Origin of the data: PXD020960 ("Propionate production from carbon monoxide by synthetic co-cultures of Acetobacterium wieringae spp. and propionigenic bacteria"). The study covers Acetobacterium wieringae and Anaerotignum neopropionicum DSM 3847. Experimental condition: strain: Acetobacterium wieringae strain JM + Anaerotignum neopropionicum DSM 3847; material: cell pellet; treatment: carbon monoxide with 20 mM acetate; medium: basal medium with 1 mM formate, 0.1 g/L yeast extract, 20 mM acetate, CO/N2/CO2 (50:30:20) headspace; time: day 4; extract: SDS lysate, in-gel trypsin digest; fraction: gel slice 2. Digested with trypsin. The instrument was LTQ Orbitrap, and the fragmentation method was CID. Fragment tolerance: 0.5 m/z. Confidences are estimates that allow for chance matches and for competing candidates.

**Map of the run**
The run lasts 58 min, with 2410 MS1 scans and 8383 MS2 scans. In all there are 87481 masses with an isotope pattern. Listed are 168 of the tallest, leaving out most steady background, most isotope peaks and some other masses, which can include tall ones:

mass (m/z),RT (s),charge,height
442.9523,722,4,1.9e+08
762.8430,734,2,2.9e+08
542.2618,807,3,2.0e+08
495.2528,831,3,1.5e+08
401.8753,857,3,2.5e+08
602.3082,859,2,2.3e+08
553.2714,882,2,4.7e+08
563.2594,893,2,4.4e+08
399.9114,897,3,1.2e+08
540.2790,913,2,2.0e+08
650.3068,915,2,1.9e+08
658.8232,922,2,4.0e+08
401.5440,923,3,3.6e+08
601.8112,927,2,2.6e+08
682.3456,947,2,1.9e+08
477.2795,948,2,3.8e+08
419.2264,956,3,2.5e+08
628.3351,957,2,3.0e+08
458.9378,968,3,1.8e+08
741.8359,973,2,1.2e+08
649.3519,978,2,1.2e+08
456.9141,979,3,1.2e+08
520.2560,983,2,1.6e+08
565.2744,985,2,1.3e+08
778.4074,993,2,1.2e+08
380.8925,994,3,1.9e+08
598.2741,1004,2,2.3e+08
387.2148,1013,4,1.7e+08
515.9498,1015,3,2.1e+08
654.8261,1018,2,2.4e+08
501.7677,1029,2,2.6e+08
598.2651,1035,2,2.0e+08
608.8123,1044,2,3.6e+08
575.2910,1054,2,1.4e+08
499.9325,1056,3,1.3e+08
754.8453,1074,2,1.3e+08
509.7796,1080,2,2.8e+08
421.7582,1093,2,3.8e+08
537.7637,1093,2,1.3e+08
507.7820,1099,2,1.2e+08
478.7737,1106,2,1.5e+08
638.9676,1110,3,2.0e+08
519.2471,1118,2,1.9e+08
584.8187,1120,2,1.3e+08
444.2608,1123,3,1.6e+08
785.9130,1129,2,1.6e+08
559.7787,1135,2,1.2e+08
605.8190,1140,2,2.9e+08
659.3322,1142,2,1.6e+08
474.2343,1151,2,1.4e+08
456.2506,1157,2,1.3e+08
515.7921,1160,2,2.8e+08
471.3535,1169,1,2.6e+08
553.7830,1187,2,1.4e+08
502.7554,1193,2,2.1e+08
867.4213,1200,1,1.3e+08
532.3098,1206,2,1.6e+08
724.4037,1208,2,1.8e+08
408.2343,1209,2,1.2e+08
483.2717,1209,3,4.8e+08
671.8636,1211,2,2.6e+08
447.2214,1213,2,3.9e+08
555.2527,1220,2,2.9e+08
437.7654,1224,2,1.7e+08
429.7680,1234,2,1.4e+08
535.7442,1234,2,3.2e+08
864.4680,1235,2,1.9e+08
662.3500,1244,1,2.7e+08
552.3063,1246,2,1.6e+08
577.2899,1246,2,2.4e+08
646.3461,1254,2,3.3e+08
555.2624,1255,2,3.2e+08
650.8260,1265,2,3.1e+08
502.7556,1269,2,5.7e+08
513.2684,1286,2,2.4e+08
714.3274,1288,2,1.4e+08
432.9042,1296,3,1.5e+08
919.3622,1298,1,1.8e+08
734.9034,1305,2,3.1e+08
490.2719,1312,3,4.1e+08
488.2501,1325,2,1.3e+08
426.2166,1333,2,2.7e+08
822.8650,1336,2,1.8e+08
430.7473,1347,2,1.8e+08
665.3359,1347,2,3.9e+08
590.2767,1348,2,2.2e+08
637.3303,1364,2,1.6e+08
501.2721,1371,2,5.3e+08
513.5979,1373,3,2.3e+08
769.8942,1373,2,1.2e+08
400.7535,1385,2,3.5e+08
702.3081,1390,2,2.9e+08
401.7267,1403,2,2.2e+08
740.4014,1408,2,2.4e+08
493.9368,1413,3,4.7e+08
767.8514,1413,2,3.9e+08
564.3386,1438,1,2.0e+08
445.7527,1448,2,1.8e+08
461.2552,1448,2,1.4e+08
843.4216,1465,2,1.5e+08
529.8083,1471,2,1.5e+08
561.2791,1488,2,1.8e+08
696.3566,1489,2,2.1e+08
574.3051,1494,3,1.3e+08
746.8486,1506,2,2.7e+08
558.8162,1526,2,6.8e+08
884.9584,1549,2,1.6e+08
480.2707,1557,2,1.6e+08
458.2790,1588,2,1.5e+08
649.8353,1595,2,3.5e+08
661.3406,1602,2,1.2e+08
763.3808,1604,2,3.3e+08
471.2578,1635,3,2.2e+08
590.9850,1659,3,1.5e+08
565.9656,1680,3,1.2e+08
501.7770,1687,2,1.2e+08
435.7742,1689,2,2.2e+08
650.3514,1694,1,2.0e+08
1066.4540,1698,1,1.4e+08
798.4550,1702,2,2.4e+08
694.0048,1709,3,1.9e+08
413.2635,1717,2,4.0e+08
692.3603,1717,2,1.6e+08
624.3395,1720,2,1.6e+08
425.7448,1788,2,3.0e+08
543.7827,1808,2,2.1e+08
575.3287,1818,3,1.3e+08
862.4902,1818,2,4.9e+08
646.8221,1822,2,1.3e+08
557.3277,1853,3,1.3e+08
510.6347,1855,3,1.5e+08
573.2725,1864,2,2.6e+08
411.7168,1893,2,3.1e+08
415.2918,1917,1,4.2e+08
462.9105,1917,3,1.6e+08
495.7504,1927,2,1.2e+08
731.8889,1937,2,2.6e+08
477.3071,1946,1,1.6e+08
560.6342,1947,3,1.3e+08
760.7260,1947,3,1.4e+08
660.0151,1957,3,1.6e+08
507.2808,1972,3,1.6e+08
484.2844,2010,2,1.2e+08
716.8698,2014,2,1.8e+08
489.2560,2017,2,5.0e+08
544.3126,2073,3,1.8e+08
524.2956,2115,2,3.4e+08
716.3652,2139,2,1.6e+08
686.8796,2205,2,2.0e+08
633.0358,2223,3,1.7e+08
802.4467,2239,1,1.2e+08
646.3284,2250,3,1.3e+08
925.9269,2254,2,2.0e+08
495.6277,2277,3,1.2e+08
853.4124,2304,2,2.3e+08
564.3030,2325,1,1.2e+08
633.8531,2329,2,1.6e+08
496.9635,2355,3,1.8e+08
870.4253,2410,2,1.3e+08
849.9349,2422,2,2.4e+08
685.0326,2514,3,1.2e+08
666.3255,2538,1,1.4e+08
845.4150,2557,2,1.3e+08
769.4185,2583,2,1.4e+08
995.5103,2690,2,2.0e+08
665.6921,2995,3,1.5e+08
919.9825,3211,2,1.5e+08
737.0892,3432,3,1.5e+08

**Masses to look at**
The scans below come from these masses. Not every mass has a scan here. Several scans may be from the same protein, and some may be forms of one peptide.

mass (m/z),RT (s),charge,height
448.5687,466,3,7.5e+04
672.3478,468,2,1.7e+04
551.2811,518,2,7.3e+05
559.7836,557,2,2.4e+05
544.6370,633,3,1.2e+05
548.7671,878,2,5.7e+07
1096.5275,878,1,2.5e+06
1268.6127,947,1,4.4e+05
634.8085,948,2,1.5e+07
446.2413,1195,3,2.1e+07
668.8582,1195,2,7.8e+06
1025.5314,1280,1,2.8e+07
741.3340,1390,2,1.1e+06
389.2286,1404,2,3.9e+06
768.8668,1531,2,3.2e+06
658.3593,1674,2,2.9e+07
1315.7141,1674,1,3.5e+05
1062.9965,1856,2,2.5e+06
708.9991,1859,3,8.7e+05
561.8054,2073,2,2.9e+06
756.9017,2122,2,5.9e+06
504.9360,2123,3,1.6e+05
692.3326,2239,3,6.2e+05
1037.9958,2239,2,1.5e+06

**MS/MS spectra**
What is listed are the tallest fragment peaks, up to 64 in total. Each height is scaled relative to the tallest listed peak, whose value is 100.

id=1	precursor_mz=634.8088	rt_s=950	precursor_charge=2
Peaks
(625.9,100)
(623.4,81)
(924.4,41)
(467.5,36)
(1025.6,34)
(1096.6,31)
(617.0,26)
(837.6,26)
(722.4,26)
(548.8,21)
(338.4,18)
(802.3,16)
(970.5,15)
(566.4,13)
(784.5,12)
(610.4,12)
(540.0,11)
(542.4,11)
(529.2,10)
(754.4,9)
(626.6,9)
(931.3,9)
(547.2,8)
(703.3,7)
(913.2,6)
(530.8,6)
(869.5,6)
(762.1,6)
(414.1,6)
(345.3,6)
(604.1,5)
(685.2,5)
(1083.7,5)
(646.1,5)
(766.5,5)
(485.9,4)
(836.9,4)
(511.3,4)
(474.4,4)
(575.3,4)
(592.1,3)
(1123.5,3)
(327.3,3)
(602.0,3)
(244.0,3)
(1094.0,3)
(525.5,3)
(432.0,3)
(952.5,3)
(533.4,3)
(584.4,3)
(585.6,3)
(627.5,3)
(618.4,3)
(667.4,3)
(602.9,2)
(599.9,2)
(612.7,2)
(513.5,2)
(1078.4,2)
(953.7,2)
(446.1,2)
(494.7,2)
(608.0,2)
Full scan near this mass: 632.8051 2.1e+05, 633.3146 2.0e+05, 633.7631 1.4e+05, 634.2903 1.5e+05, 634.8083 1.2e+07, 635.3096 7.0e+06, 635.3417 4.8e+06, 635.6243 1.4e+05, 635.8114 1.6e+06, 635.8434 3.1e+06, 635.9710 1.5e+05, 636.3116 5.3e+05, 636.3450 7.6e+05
Peak annotations:
y2 +YR 338.4
y3 +E 467.5
y4 +V 566.4
y5 +G 623.4
y6 +V 722.4
y7 +D 837.6
y8 +S 924.4
y9 +T 1025.6
y9++ 513.5
y10 +A 1096.6
y10++ 548.8
y11++ +A 584.4
b4 345.3
b6 +SD 547.2
b8 +VG 703.3
b10 +VE 931.3
y10-H2O++ 540.0
b4-H2O 327.3
b6-H2O 529.2
b9-H2O 784.5
a7 618.4
precursor-H2O++ 625.9
Match: TAATSDVGVEYR [firm, 99%]

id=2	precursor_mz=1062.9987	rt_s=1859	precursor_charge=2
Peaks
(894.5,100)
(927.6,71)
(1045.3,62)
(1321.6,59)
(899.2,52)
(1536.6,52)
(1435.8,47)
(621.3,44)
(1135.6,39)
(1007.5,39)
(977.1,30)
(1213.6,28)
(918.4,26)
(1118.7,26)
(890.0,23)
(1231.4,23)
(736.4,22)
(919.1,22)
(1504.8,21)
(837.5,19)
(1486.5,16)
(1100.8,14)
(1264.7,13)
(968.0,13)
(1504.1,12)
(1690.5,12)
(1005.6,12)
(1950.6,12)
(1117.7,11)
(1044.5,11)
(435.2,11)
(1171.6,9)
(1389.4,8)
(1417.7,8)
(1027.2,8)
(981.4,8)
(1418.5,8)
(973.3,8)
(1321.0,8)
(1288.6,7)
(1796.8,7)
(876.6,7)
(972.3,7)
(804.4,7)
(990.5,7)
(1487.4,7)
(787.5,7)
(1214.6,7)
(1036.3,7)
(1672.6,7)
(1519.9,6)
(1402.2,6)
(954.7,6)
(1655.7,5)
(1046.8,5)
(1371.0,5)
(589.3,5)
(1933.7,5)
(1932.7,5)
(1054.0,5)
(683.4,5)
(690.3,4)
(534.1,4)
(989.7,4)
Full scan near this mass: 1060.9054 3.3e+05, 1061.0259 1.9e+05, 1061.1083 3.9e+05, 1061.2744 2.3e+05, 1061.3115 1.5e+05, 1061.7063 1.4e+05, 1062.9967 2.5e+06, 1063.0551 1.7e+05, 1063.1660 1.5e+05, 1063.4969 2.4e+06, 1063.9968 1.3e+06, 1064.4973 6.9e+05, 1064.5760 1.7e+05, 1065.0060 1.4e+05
Peak annotations:
y3 +FLR 435.2
y5 +GE 621.3
y6 +D 736.4
y7 +T 837.5
y8 +G 894.5
y9 +L 1007.5
y10 +Q 1135.6
y11 +E 1264.7
y12 +G 1321.6
y13 +N 1435.8
y14 +T 1536.6
y16 +PY 1796.8
y16++ 899.2
y17++ +G 927.6
y18++ +V 977.1
b6 589.3
b7 +T 690.3
b8 +N 804.4
b12 1231.4
b13 +G 1288.6
b15 +TD 1504.8
y8-H2O 876.6
y9-H2O 989.7
y10-H2O 1117.7
y13-H2O 1417.7
y14-NH3 1519.9
y16-H2O++ 890.0
y17-H2O++ 918.4
y18-H2O++ 968.0
b8-NH3 787.5
b10-H2O 972.3
b10-NH3 973.3
b12-H2O 1213.6
b17-H2O 1672.6
b19-H2O 1932.7
b11 or y10-NH3 1118.7
precursor-H2O++ 1054.0
b19-H2O M+1 1933.7
Match: GDVGPYTNGEQLGTDGEFLR [firm, 99%]

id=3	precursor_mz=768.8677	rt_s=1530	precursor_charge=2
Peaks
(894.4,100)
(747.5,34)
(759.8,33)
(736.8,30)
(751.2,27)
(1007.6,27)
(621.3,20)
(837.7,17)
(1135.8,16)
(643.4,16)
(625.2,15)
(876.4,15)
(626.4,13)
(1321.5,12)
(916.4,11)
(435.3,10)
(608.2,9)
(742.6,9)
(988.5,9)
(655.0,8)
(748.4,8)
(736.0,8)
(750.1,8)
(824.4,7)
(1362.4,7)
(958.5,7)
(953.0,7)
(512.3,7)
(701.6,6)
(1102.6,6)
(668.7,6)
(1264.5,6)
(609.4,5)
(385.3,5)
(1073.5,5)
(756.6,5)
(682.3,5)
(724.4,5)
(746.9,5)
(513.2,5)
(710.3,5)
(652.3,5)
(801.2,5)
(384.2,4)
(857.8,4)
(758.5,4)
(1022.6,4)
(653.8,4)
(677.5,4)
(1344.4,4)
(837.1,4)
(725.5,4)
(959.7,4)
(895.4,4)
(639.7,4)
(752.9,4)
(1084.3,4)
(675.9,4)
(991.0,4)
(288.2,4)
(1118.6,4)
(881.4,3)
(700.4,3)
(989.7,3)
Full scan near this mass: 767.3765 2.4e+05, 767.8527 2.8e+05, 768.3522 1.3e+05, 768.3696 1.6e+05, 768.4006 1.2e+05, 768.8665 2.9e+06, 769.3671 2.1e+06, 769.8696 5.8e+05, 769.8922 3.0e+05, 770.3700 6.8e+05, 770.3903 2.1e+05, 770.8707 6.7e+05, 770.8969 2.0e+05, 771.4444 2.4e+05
Compared with scan 2, this peptide measures about 588.26 Da lighter. Shared peaks include scan 2's y3, y5, y7, y8, y9, y10, y11 and y12. Shifted by that mass: scan 2's b12 to 643.4 (b6 here), b13 to 700.4 (b7 here), b15 to 916.4 (b9 here).
Peak annotations:
y2 +LR 288.2
y3 +F 435.3
y5 +GE 621.3
y7 +TD 837.7
y8 +G 894.4
y9 +L 1007.6
y10 +Q 1135.8
y11 +E 1264.5
y12 +G 1321.5
b6 643.4
b7 +G 700.4
b8 +T 801.2
b9 +D 916.4
b11 +GE 1102.6
y8-H2O 876.4
y10-NH3 1118.6
b4-H2O 384.2
b4-NH3 385.3
b5-H2O 512.3
b6-H2O 625.2
b7-H2O 682.3
b11-H2O 1084.3
precursor-H2O++ 759.8
y8 M+1 895.4
Match: TNGEQLGTDGEFLR [firm, 99%]

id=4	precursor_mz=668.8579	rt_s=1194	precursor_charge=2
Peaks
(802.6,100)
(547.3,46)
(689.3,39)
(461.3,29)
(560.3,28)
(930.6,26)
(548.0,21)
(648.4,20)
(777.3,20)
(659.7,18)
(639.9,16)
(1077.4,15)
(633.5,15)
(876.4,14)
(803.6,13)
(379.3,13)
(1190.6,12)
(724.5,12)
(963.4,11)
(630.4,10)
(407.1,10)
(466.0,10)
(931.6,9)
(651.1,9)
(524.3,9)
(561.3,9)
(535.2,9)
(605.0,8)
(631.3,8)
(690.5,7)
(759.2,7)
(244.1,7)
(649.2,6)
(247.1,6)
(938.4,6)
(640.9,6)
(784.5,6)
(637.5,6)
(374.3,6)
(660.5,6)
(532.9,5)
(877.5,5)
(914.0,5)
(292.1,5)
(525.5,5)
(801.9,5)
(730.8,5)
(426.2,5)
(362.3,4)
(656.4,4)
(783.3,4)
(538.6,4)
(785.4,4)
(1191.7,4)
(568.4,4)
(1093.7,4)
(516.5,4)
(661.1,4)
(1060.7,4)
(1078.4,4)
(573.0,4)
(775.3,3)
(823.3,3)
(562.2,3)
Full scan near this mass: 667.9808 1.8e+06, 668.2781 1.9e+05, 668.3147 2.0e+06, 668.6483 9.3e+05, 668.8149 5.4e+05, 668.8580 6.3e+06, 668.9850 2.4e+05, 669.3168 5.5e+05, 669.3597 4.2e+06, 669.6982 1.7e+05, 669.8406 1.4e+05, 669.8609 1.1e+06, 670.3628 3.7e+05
Peak annotations:
y3 +NIK 374.3
y4 +S 461.3
y5 +V 560.3
y6 +E 689.3
y7 +L 802.6
y8 +K 930.6
y8++ 466.0
y9 +Y 1093.7
y9++ 547.3
y10++ +D 605.0
y11++ +G 633.5
b3 +AGD 244.1
b4 +Y 407.1
b5 +K 535.2
b6 +L 648.4
b7 +E 777.3
b8 +V 876.4
b9 +S 963.4
b10 +N 1077.4
b11 +I 1190.6
y7-H2O 784.5
b6-H2O 630.4
precursor-H2O++ 659.7
y5 M+1 561.3
b6 M+1 649.2
y6 M+1 690.5
y7 M+1 803.6
b8 M+1 877.5
y8 M+1 931.6
b10 M+1 1078.4
Match: AGDYKLEVSNIK [firm, 99%]

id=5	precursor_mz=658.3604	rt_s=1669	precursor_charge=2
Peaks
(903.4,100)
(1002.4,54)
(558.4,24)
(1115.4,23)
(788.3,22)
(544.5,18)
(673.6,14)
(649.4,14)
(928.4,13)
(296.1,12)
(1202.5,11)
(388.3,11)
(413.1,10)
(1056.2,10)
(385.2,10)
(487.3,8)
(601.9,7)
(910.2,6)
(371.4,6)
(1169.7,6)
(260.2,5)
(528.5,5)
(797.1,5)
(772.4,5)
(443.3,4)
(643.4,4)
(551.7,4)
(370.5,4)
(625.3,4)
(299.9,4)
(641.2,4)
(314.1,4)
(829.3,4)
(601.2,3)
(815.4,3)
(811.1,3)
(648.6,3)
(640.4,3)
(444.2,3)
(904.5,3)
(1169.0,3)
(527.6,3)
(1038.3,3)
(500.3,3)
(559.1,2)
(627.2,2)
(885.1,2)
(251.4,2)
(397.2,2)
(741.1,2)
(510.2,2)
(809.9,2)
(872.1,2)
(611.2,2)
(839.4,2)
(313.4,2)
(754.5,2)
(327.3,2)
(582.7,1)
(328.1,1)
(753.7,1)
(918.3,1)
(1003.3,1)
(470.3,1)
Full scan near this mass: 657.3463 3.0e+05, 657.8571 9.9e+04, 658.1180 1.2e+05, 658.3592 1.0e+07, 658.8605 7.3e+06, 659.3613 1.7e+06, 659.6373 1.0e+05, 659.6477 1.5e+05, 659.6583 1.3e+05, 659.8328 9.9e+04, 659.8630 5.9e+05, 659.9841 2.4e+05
Peak annotations:
y2 +LK 260.2
y3 +Q 388.3
y4 +V 487.3
y5 +G 544.5
y6 +E 673.6
y7 +D 788.3
y8 +D 903.4
y9 +V 1002.4
y10 +L 1115.4
y10++ 558.4
y11 +S 1202.5
y11++ 601.9
b3 +ISL 314.1
b4 +V 413.1
b5 +D 528.5
b6 +D 643.4
b7 +E 772.4
b8 +G 829.3
b9 +V 928.4
b10 +Q 1056.2
b11 +L 1169.7
b3-H2O 296.1
b6-H2O 625.3
b10-H2O 1038.3
a4 385.2
a5 500.3
precursor-H2O++ 649.4
y8 M+1 904.5
y9 M+1 1003.3
Match: ISLVDDEGVQLK [firm, 99%]

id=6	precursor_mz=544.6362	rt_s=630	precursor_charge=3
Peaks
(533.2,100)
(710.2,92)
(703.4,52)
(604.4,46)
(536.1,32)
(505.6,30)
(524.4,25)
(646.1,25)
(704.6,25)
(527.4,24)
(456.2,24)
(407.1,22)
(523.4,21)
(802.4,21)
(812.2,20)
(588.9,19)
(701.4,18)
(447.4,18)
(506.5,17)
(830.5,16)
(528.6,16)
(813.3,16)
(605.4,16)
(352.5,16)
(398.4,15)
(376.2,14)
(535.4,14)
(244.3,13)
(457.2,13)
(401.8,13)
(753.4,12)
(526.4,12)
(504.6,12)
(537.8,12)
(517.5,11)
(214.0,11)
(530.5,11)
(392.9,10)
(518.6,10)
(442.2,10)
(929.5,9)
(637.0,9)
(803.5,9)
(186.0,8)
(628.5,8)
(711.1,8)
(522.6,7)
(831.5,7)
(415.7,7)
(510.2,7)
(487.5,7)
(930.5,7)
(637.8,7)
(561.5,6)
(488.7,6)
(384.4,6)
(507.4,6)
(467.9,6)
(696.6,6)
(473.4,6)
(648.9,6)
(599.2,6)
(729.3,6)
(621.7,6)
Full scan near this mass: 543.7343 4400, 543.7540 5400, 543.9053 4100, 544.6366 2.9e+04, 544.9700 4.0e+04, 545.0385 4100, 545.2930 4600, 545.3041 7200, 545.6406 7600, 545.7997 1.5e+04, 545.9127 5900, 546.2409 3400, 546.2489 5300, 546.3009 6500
Peak annotations:
y3 +TKK 376.2
y4 +E 505.6
y5 +V 604.4
y6 +V 703.4
y6++ 352.5
y7 +V 802.4
y7++ 401.8
y10++ +NGT 537.8
y12++ +DT 646.1
y13++ +K 710.2
b2 +NV 214.0
b7 729.3
b8 +T 830.5
b8++ 415.7
b9 +V 929.5
y11+++ or y7-H2O++ 392.9
y5 M+1 605.4
y6 M+1 704.6
y7 M+1 803.5
b8 M+1 831.5
b9 M+1 930.5
Match: NVKDTNGTVVVETKK [firm, 99%]

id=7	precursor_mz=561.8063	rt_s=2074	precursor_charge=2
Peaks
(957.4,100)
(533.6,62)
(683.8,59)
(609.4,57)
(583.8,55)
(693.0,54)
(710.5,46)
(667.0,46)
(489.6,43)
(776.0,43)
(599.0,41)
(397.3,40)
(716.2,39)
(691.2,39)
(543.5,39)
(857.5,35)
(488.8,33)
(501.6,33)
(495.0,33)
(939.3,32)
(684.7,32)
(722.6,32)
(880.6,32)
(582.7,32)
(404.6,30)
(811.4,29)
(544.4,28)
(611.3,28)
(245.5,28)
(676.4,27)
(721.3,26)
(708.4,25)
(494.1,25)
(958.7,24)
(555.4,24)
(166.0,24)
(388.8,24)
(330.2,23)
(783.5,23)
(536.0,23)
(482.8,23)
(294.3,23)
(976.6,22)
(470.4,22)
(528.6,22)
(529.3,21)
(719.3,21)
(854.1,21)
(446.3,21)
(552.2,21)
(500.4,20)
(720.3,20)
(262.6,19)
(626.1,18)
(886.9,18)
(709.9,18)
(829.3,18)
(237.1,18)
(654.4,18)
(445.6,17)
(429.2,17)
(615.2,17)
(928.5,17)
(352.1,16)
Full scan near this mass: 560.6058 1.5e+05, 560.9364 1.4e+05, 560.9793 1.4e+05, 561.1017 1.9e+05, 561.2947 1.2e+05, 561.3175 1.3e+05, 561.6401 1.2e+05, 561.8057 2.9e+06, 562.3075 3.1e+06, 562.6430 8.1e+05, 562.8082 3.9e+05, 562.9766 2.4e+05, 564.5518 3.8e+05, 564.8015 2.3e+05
Peak annotations:
y1 +F 166.0
y2 +K 294.3
y5 +DVT 609.4
y6 +I 722.6
y7++ +A 397.3
y8 +S 880.6
b3 +ELS 330.2
y9-NH3 976.6
b6-H2O 611.3
b8-H2O 811.4
Match: ELSAIDVTKF [firm, 99%]

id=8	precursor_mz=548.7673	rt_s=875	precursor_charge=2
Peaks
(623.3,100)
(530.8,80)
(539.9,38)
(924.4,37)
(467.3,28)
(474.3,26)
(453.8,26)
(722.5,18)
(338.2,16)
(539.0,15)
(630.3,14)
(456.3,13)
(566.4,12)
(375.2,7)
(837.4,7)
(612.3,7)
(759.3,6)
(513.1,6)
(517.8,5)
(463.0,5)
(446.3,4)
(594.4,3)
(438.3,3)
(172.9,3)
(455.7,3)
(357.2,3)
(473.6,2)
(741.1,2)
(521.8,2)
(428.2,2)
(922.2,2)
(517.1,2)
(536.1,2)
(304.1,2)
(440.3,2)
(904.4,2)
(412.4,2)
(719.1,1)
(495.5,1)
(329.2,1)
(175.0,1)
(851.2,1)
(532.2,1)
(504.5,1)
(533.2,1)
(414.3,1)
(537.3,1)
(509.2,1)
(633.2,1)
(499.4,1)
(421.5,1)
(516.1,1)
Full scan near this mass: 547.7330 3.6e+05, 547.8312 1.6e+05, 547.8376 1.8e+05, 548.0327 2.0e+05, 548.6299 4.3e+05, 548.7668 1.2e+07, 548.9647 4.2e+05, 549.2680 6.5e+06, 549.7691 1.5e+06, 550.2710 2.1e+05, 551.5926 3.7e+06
Relative to scan 1, this peptide measures about 172.08 Da lighter. Shared peaks include that scan's y2, y3, y4, y5, y6, y7 and y8. Moved by the same mass, divided by the ion's charge: scan 1's b4 to 172.9 (b2 here), b6 to 375.2 (b4 here), b10 to 759.3 (b8 here), y10++ to 463.0 (y8++ here).
Peak annotations:
y2 +YR 338.2
y3 +E 467.3
y4 +V 566.4
y5 +G 623.3
y6 +V 722.5
y7 +D 837.4
y8 +S 924.4
y8++ 463.0
b2 +AT 172.9
b4 +SD 375.2
b5 +V 474.3
b7 +GV 630.3
b8 +E 759.3
b9 +Y 922.2
y8-H2O++ 453.8
b4-H2O 357.2
b5-H2O 456.3
b7-H2O 612.3
a5 446.3
precursor-H2O++ 539.9
Match: ATSDVGVEYR [firm, 99%]

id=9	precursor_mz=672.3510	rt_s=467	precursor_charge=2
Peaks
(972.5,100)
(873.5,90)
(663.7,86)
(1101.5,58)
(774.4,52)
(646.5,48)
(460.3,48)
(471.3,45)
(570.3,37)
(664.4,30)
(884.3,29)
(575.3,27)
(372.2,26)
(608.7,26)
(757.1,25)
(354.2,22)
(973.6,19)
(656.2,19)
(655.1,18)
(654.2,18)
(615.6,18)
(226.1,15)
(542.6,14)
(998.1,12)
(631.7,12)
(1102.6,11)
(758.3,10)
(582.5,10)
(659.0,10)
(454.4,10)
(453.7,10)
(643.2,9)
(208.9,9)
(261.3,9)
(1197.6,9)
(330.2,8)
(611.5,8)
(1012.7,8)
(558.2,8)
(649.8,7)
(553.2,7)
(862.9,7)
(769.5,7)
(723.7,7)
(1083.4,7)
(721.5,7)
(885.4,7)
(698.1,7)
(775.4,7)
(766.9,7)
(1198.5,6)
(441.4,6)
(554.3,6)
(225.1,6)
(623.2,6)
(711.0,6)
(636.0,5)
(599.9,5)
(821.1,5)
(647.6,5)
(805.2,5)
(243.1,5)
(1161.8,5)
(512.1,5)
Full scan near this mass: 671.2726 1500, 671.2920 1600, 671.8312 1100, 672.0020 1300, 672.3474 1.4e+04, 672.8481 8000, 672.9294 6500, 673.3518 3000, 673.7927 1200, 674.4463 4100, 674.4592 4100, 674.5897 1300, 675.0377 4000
Peak annotations:
y2 +NK 261.3
y4 +AQ 460.3
y5 +D 575.3
y6 +A 646.5
y7 +Q 774.4
y8 +V 873.5
y9 +V 972.5
y10 +E 1101.5
y11++ +K 615.6
b3 +NKE 372.2
b4 +V 471.3
b5 +V 570.3
b7 +QA 769.5
b11 1197.6
y5-NH3 558.2
b2-H2O 225.1
b2-NH3 226.1
b3-H2O 354.2
b4-NH3 454.4
b5-NH3 553.2
precursor-H2O++ 663.7
y6 M+1 647.6
y7 M+1 775.4
y9 M+1 973.6
y10 M+1 1102.6
b11 M+1 1198.5
Match: NKEVVQADAQNK [firm, 99%]

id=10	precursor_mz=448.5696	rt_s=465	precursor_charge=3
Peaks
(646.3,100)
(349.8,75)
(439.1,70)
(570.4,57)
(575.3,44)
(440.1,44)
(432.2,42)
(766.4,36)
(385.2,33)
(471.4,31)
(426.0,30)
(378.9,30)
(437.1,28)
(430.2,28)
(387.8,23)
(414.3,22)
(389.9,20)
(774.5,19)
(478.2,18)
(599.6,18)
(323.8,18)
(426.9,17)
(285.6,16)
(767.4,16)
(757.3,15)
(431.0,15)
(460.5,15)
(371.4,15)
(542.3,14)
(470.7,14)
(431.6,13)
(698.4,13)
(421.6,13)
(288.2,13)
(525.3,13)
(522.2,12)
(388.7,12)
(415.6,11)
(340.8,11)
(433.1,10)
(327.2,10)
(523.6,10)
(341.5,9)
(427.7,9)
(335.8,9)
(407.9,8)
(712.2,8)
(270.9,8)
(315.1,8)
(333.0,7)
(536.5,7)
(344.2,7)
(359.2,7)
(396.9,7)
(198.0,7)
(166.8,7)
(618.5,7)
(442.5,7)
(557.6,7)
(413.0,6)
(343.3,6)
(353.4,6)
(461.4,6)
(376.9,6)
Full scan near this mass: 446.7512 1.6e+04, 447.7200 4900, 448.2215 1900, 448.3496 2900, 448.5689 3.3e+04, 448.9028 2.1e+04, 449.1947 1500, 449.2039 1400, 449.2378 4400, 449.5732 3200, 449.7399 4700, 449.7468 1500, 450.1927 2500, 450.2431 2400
The same neutral mass as scan 9, at another charge and at about the same time. Shared peaks include that scan's b4, b5, y4, y5, y6 and y7.
Peak annotations:
y4 460.5
y5 +D 575.3
y5++ 288.2
y6 +A 646.3
y6++ 323.8
y7 +Q 774.5
y7++ 387.8
b4 471.4
b5 +V 570.4
b6 +Q 698.4
b6++ 349.8
b7++ +A 385.2
b11++ 599.6
y3-H2O 371.4
a3 344.2
y4 M+1 461.4
Match: NKEVVQADAQNK [firm, 99%]

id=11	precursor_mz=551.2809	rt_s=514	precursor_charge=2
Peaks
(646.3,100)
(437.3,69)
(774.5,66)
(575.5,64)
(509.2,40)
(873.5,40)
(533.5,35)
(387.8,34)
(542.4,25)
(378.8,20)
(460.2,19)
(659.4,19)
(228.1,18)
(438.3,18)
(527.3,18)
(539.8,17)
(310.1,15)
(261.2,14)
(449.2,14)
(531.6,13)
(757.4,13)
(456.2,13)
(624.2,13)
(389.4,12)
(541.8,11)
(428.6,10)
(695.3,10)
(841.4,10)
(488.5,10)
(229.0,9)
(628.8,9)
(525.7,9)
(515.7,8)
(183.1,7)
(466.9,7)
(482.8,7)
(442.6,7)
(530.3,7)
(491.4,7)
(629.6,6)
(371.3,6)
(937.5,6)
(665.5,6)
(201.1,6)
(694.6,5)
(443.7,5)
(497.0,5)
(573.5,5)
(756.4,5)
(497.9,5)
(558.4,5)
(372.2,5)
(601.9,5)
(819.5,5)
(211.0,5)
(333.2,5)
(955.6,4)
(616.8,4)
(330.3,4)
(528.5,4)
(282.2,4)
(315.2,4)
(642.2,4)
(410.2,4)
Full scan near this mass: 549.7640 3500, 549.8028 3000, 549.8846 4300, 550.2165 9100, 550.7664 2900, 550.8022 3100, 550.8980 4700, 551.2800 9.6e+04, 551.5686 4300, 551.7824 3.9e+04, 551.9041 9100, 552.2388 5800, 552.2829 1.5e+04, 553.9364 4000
Compared with scan 10, this peptide measures about 242.14 Da lighter. Recurring here: that scan's y4, y5, y6, y7 and y7++. Moved by the same mass: scan 10's b6 to 456.2 (b4 here).
Peak annotations:
y2 +NK 261.2
y3 +Q 389.4
y4 +A 460.2
y5 +D 575.5
y6 +A 646.3
y7 +Q 774.5
y7++ 387.8
y8 +V 873.5
y8++ 437.3
b4 456.2
b5 +A 527.3
b6 +D 642.2
b8 +AQ 841.4
y3-H2O 371.3
y5-NH3 558.4
y7-H2O 756.4
y7-NH3 757.4
y7-H2O++ 378.8
b2-H2O 211.0
b3-H2O 310.1
b5-H2O 509.2
b6-H2O 624.2
b7-H2O 695.3
b9-H2O 937.5
a2 201.1
precursor-H2O++ 542.4
b5 M+1 528.5
Match: EVVQADAQNK [firm, 99%]

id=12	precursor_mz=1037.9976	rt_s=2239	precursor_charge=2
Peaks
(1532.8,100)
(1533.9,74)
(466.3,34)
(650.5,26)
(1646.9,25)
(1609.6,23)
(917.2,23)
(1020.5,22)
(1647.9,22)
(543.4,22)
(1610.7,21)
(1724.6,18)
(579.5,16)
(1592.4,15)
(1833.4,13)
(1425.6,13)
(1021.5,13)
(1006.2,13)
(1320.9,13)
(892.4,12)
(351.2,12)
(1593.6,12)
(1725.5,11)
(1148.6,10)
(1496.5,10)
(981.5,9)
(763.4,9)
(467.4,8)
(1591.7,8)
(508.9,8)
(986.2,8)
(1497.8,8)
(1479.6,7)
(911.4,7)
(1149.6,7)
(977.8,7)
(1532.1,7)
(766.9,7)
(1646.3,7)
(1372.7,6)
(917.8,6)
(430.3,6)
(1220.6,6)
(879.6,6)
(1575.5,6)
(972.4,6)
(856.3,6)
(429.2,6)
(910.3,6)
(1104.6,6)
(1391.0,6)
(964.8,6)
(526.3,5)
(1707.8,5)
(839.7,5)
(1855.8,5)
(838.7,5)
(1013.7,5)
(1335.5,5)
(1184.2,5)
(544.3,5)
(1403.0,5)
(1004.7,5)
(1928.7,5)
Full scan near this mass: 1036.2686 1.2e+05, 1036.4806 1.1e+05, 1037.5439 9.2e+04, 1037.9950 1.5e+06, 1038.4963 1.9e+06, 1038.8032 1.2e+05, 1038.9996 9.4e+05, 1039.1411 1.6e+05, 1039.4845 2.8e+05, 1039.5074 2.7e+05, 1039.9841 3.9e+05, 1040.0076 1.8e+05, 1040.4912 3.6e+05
Peak annotations:
y3 +FGK 351.2
y4 +D 466.3
y5 +I 579.5
y6 +A 650.5
y7 +L 763.4
y8 +E 892.4
y9 +Q 1020.5
y10 +Q 1148.6
y12 +TA 1320.9
y14 +PD 1532.8
y14++ 766.9
y15 +N 1646.9
y16++ +W 917.2
y17++ +Q 981.5
b3 +NQW 429.2
b4 +N 543.4
b7 +PDT 856.3
b12 1425.6
b13 +A 1496.5
b14 +I 1609.6
b15 +D 1724.6
b17 +FG 1928.7
b4-NH3 526.3
b8-NH3 910.3
b13-NH3 1479.6
b14-H2O 1591.7
b15-NH3 1707.8
y4 M+1 467.4
b4 M+1 544.3
y9 M+1 1021.5
y10 M+1 1149.6
y14 M+1 1533.9
b14 M+1 1610.7
y15 M+1 1647.9
b15 M+1 1725.5
Match: NQWNPDTAQQELAIDFGK [firm, 99%]

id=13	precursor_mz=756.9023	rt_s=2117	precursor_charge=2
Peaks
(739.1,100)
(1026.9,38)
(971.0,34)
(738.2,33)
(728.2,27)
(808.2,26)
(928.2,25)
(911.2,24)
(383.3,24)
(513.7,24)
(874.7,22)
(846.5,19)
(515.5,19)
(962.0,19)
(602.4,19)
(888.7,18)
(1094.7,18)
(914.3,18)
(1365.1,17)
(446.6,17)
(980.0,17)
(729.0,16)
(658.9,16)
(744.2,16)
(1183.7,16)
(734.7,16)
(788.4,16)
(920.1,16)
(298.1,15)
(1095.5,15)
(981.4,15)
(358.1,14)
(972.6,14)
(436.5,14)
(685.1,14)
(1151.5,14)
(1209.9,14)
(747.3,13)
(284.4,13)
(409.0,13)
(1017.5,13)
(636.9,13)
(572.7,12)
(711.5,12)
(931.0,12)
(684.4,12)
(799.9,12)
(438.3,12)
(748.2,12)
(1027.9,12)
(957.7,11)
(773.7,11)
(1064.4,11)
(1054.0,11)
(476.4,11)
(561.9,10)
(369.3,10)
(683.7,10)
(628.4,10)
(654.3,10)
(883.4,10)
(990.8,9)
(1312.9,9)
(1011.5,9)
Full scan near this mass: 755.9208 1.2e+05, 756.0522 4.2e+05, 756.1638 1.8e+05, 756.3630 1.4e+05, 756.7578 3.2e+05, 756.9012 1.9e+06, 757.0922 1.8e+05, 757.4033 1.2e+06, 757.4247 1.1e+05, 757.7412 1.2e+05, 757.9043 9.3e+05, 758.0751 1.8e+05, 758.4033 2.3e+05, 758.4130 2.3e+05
Peak annotations:
y6 602.4
y12 1312.9
b6 711.5
y7-NH3 684.4
Match: TVTFFDTVAPTVSK [good, 90%]

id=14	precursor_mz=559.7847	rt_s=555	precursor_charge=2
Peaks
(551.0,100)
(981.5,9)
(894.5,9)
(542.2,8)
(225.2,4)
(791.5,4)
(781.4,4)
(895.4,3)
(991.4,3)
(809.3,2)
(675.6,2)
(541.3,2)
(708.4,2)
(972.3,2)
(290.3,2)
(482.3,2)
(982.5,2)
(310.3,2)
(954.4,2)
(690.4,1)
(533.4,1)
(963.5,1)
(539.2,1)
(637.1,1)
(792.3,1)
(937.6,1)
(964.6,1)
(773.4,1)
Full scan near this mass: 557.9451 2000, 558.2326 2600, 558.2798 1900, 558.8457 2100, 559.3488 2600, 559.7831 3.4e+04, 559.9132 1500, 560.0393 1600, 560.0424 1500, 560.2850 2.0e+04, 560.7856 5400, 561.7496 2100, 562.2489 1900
Peak annotations:
y4 482.3
y8 894.5
y9 +S 981.5
b2 +HS 225.2
b7 708.4
b8 +T 809.3
b9 +Y 972.3
b7-H2O 690.4
b8-H2O 791.5
precursor-H2O++ 551.0
y8 M+1 895.4
y9 M+1 982.5
Match: HSINNAATYK [firm, 99%]

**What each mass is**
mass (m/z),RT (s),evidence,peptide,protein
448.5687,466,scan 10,NKEVVQADAQNK,Clostridial hydrophobic W (A0A5D0WNU2)
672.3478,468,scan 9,NKEVVQADAQNK,Clostridial hydrophobic W (A0A5D0WNU2)
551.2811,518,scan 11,EVVQADAQNK,Clostridial hydrophobic W (A0A5D0WNU2)
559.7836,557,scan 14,HSINNAATYK,Clostridial hydrophobic W (A0A5D0WNU2)
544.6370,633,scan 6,NVKDTNGTVVVETKK,Clostridial hydrophobic W (A0A5D0WNU2)
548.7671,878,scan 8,ATSDVGVEYR,Clostridial hydrophobic W (A0A5D0WNU2)
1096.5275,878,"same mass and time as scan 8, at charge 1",ATSDVGVEYR,Clostridial hydrophobic W (A0A5D0WNU2)
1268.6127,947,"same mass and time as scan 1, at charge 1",TAATSDVGVEYR,Clostridial hydrophobic W (A0A5D0WNU2)
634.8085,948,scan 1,TAATSDVGVEYR,Clostridial hydrophobic W (A0A5D0WNU2)
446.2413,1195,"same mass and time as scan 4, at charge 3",AGDYKLEVSNIK,Clostridial hydrophobic W (A0A5D0WNU2)
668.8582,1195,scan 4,AGDYKLEVSNIK,Clostridial hydrophobic W (A0A5D0WNU2)
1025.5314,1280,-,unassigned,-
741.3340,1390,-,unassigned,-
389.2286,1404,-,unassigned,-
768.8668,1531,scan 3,TNGEQLGTDGEFLR,Clostridial hydrophobic W (A0A5D0WNU2)
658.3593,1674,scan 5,ISLVDDEGVQLK,Clostridial hydrophobic W (A0A5D0WNU2)
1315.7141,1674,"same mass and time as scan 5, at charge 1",ISLVDDEGVQLK,Clostridial hydrophobic W (A0A5D0WNU2)
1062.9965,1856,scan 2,GDVGPYTNGEQLGTDGEFLR,Clostridial hydrophobic W (A0A5D0WNU2)
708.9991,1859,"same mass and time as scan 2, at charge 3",GDVGPYTNGEQLGTDGEFLR,Clostridial hydrophobic W (A0A5D0WNU2)
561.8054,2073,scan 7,ELSAIDVTKF,Clostridial hydrophobic W (A0A5D0WNU2)
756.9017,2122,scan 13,TVTFFDTVAPTVSK,Clostridial hydrophobic W (A0A5D0WNU2)
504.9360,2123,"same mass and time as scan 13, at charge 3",TVTFFDTVAPTVSK,Clostridial hydrophobic W (A0A5D0WNU2)
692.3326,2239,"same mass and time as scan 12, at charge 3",NQWNPDTAQQELAIDFGK,norV
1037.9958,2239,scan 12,NQWNPDTAQQELAIDFGK,norV

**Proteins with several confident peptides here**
- Scans 1, 2, 3, 4, 5, 6, 7, 8, 9, 10, 11, 13 and 14: 12 peptides of Clostridial hydrophobic W (FXB42_07820, A0A5D0WNU2). These scans cover residues 44-55, 138-149, 163-182, 329-357, 478-487, 576-587, 639-650 and 809-818 of its 1113 residues.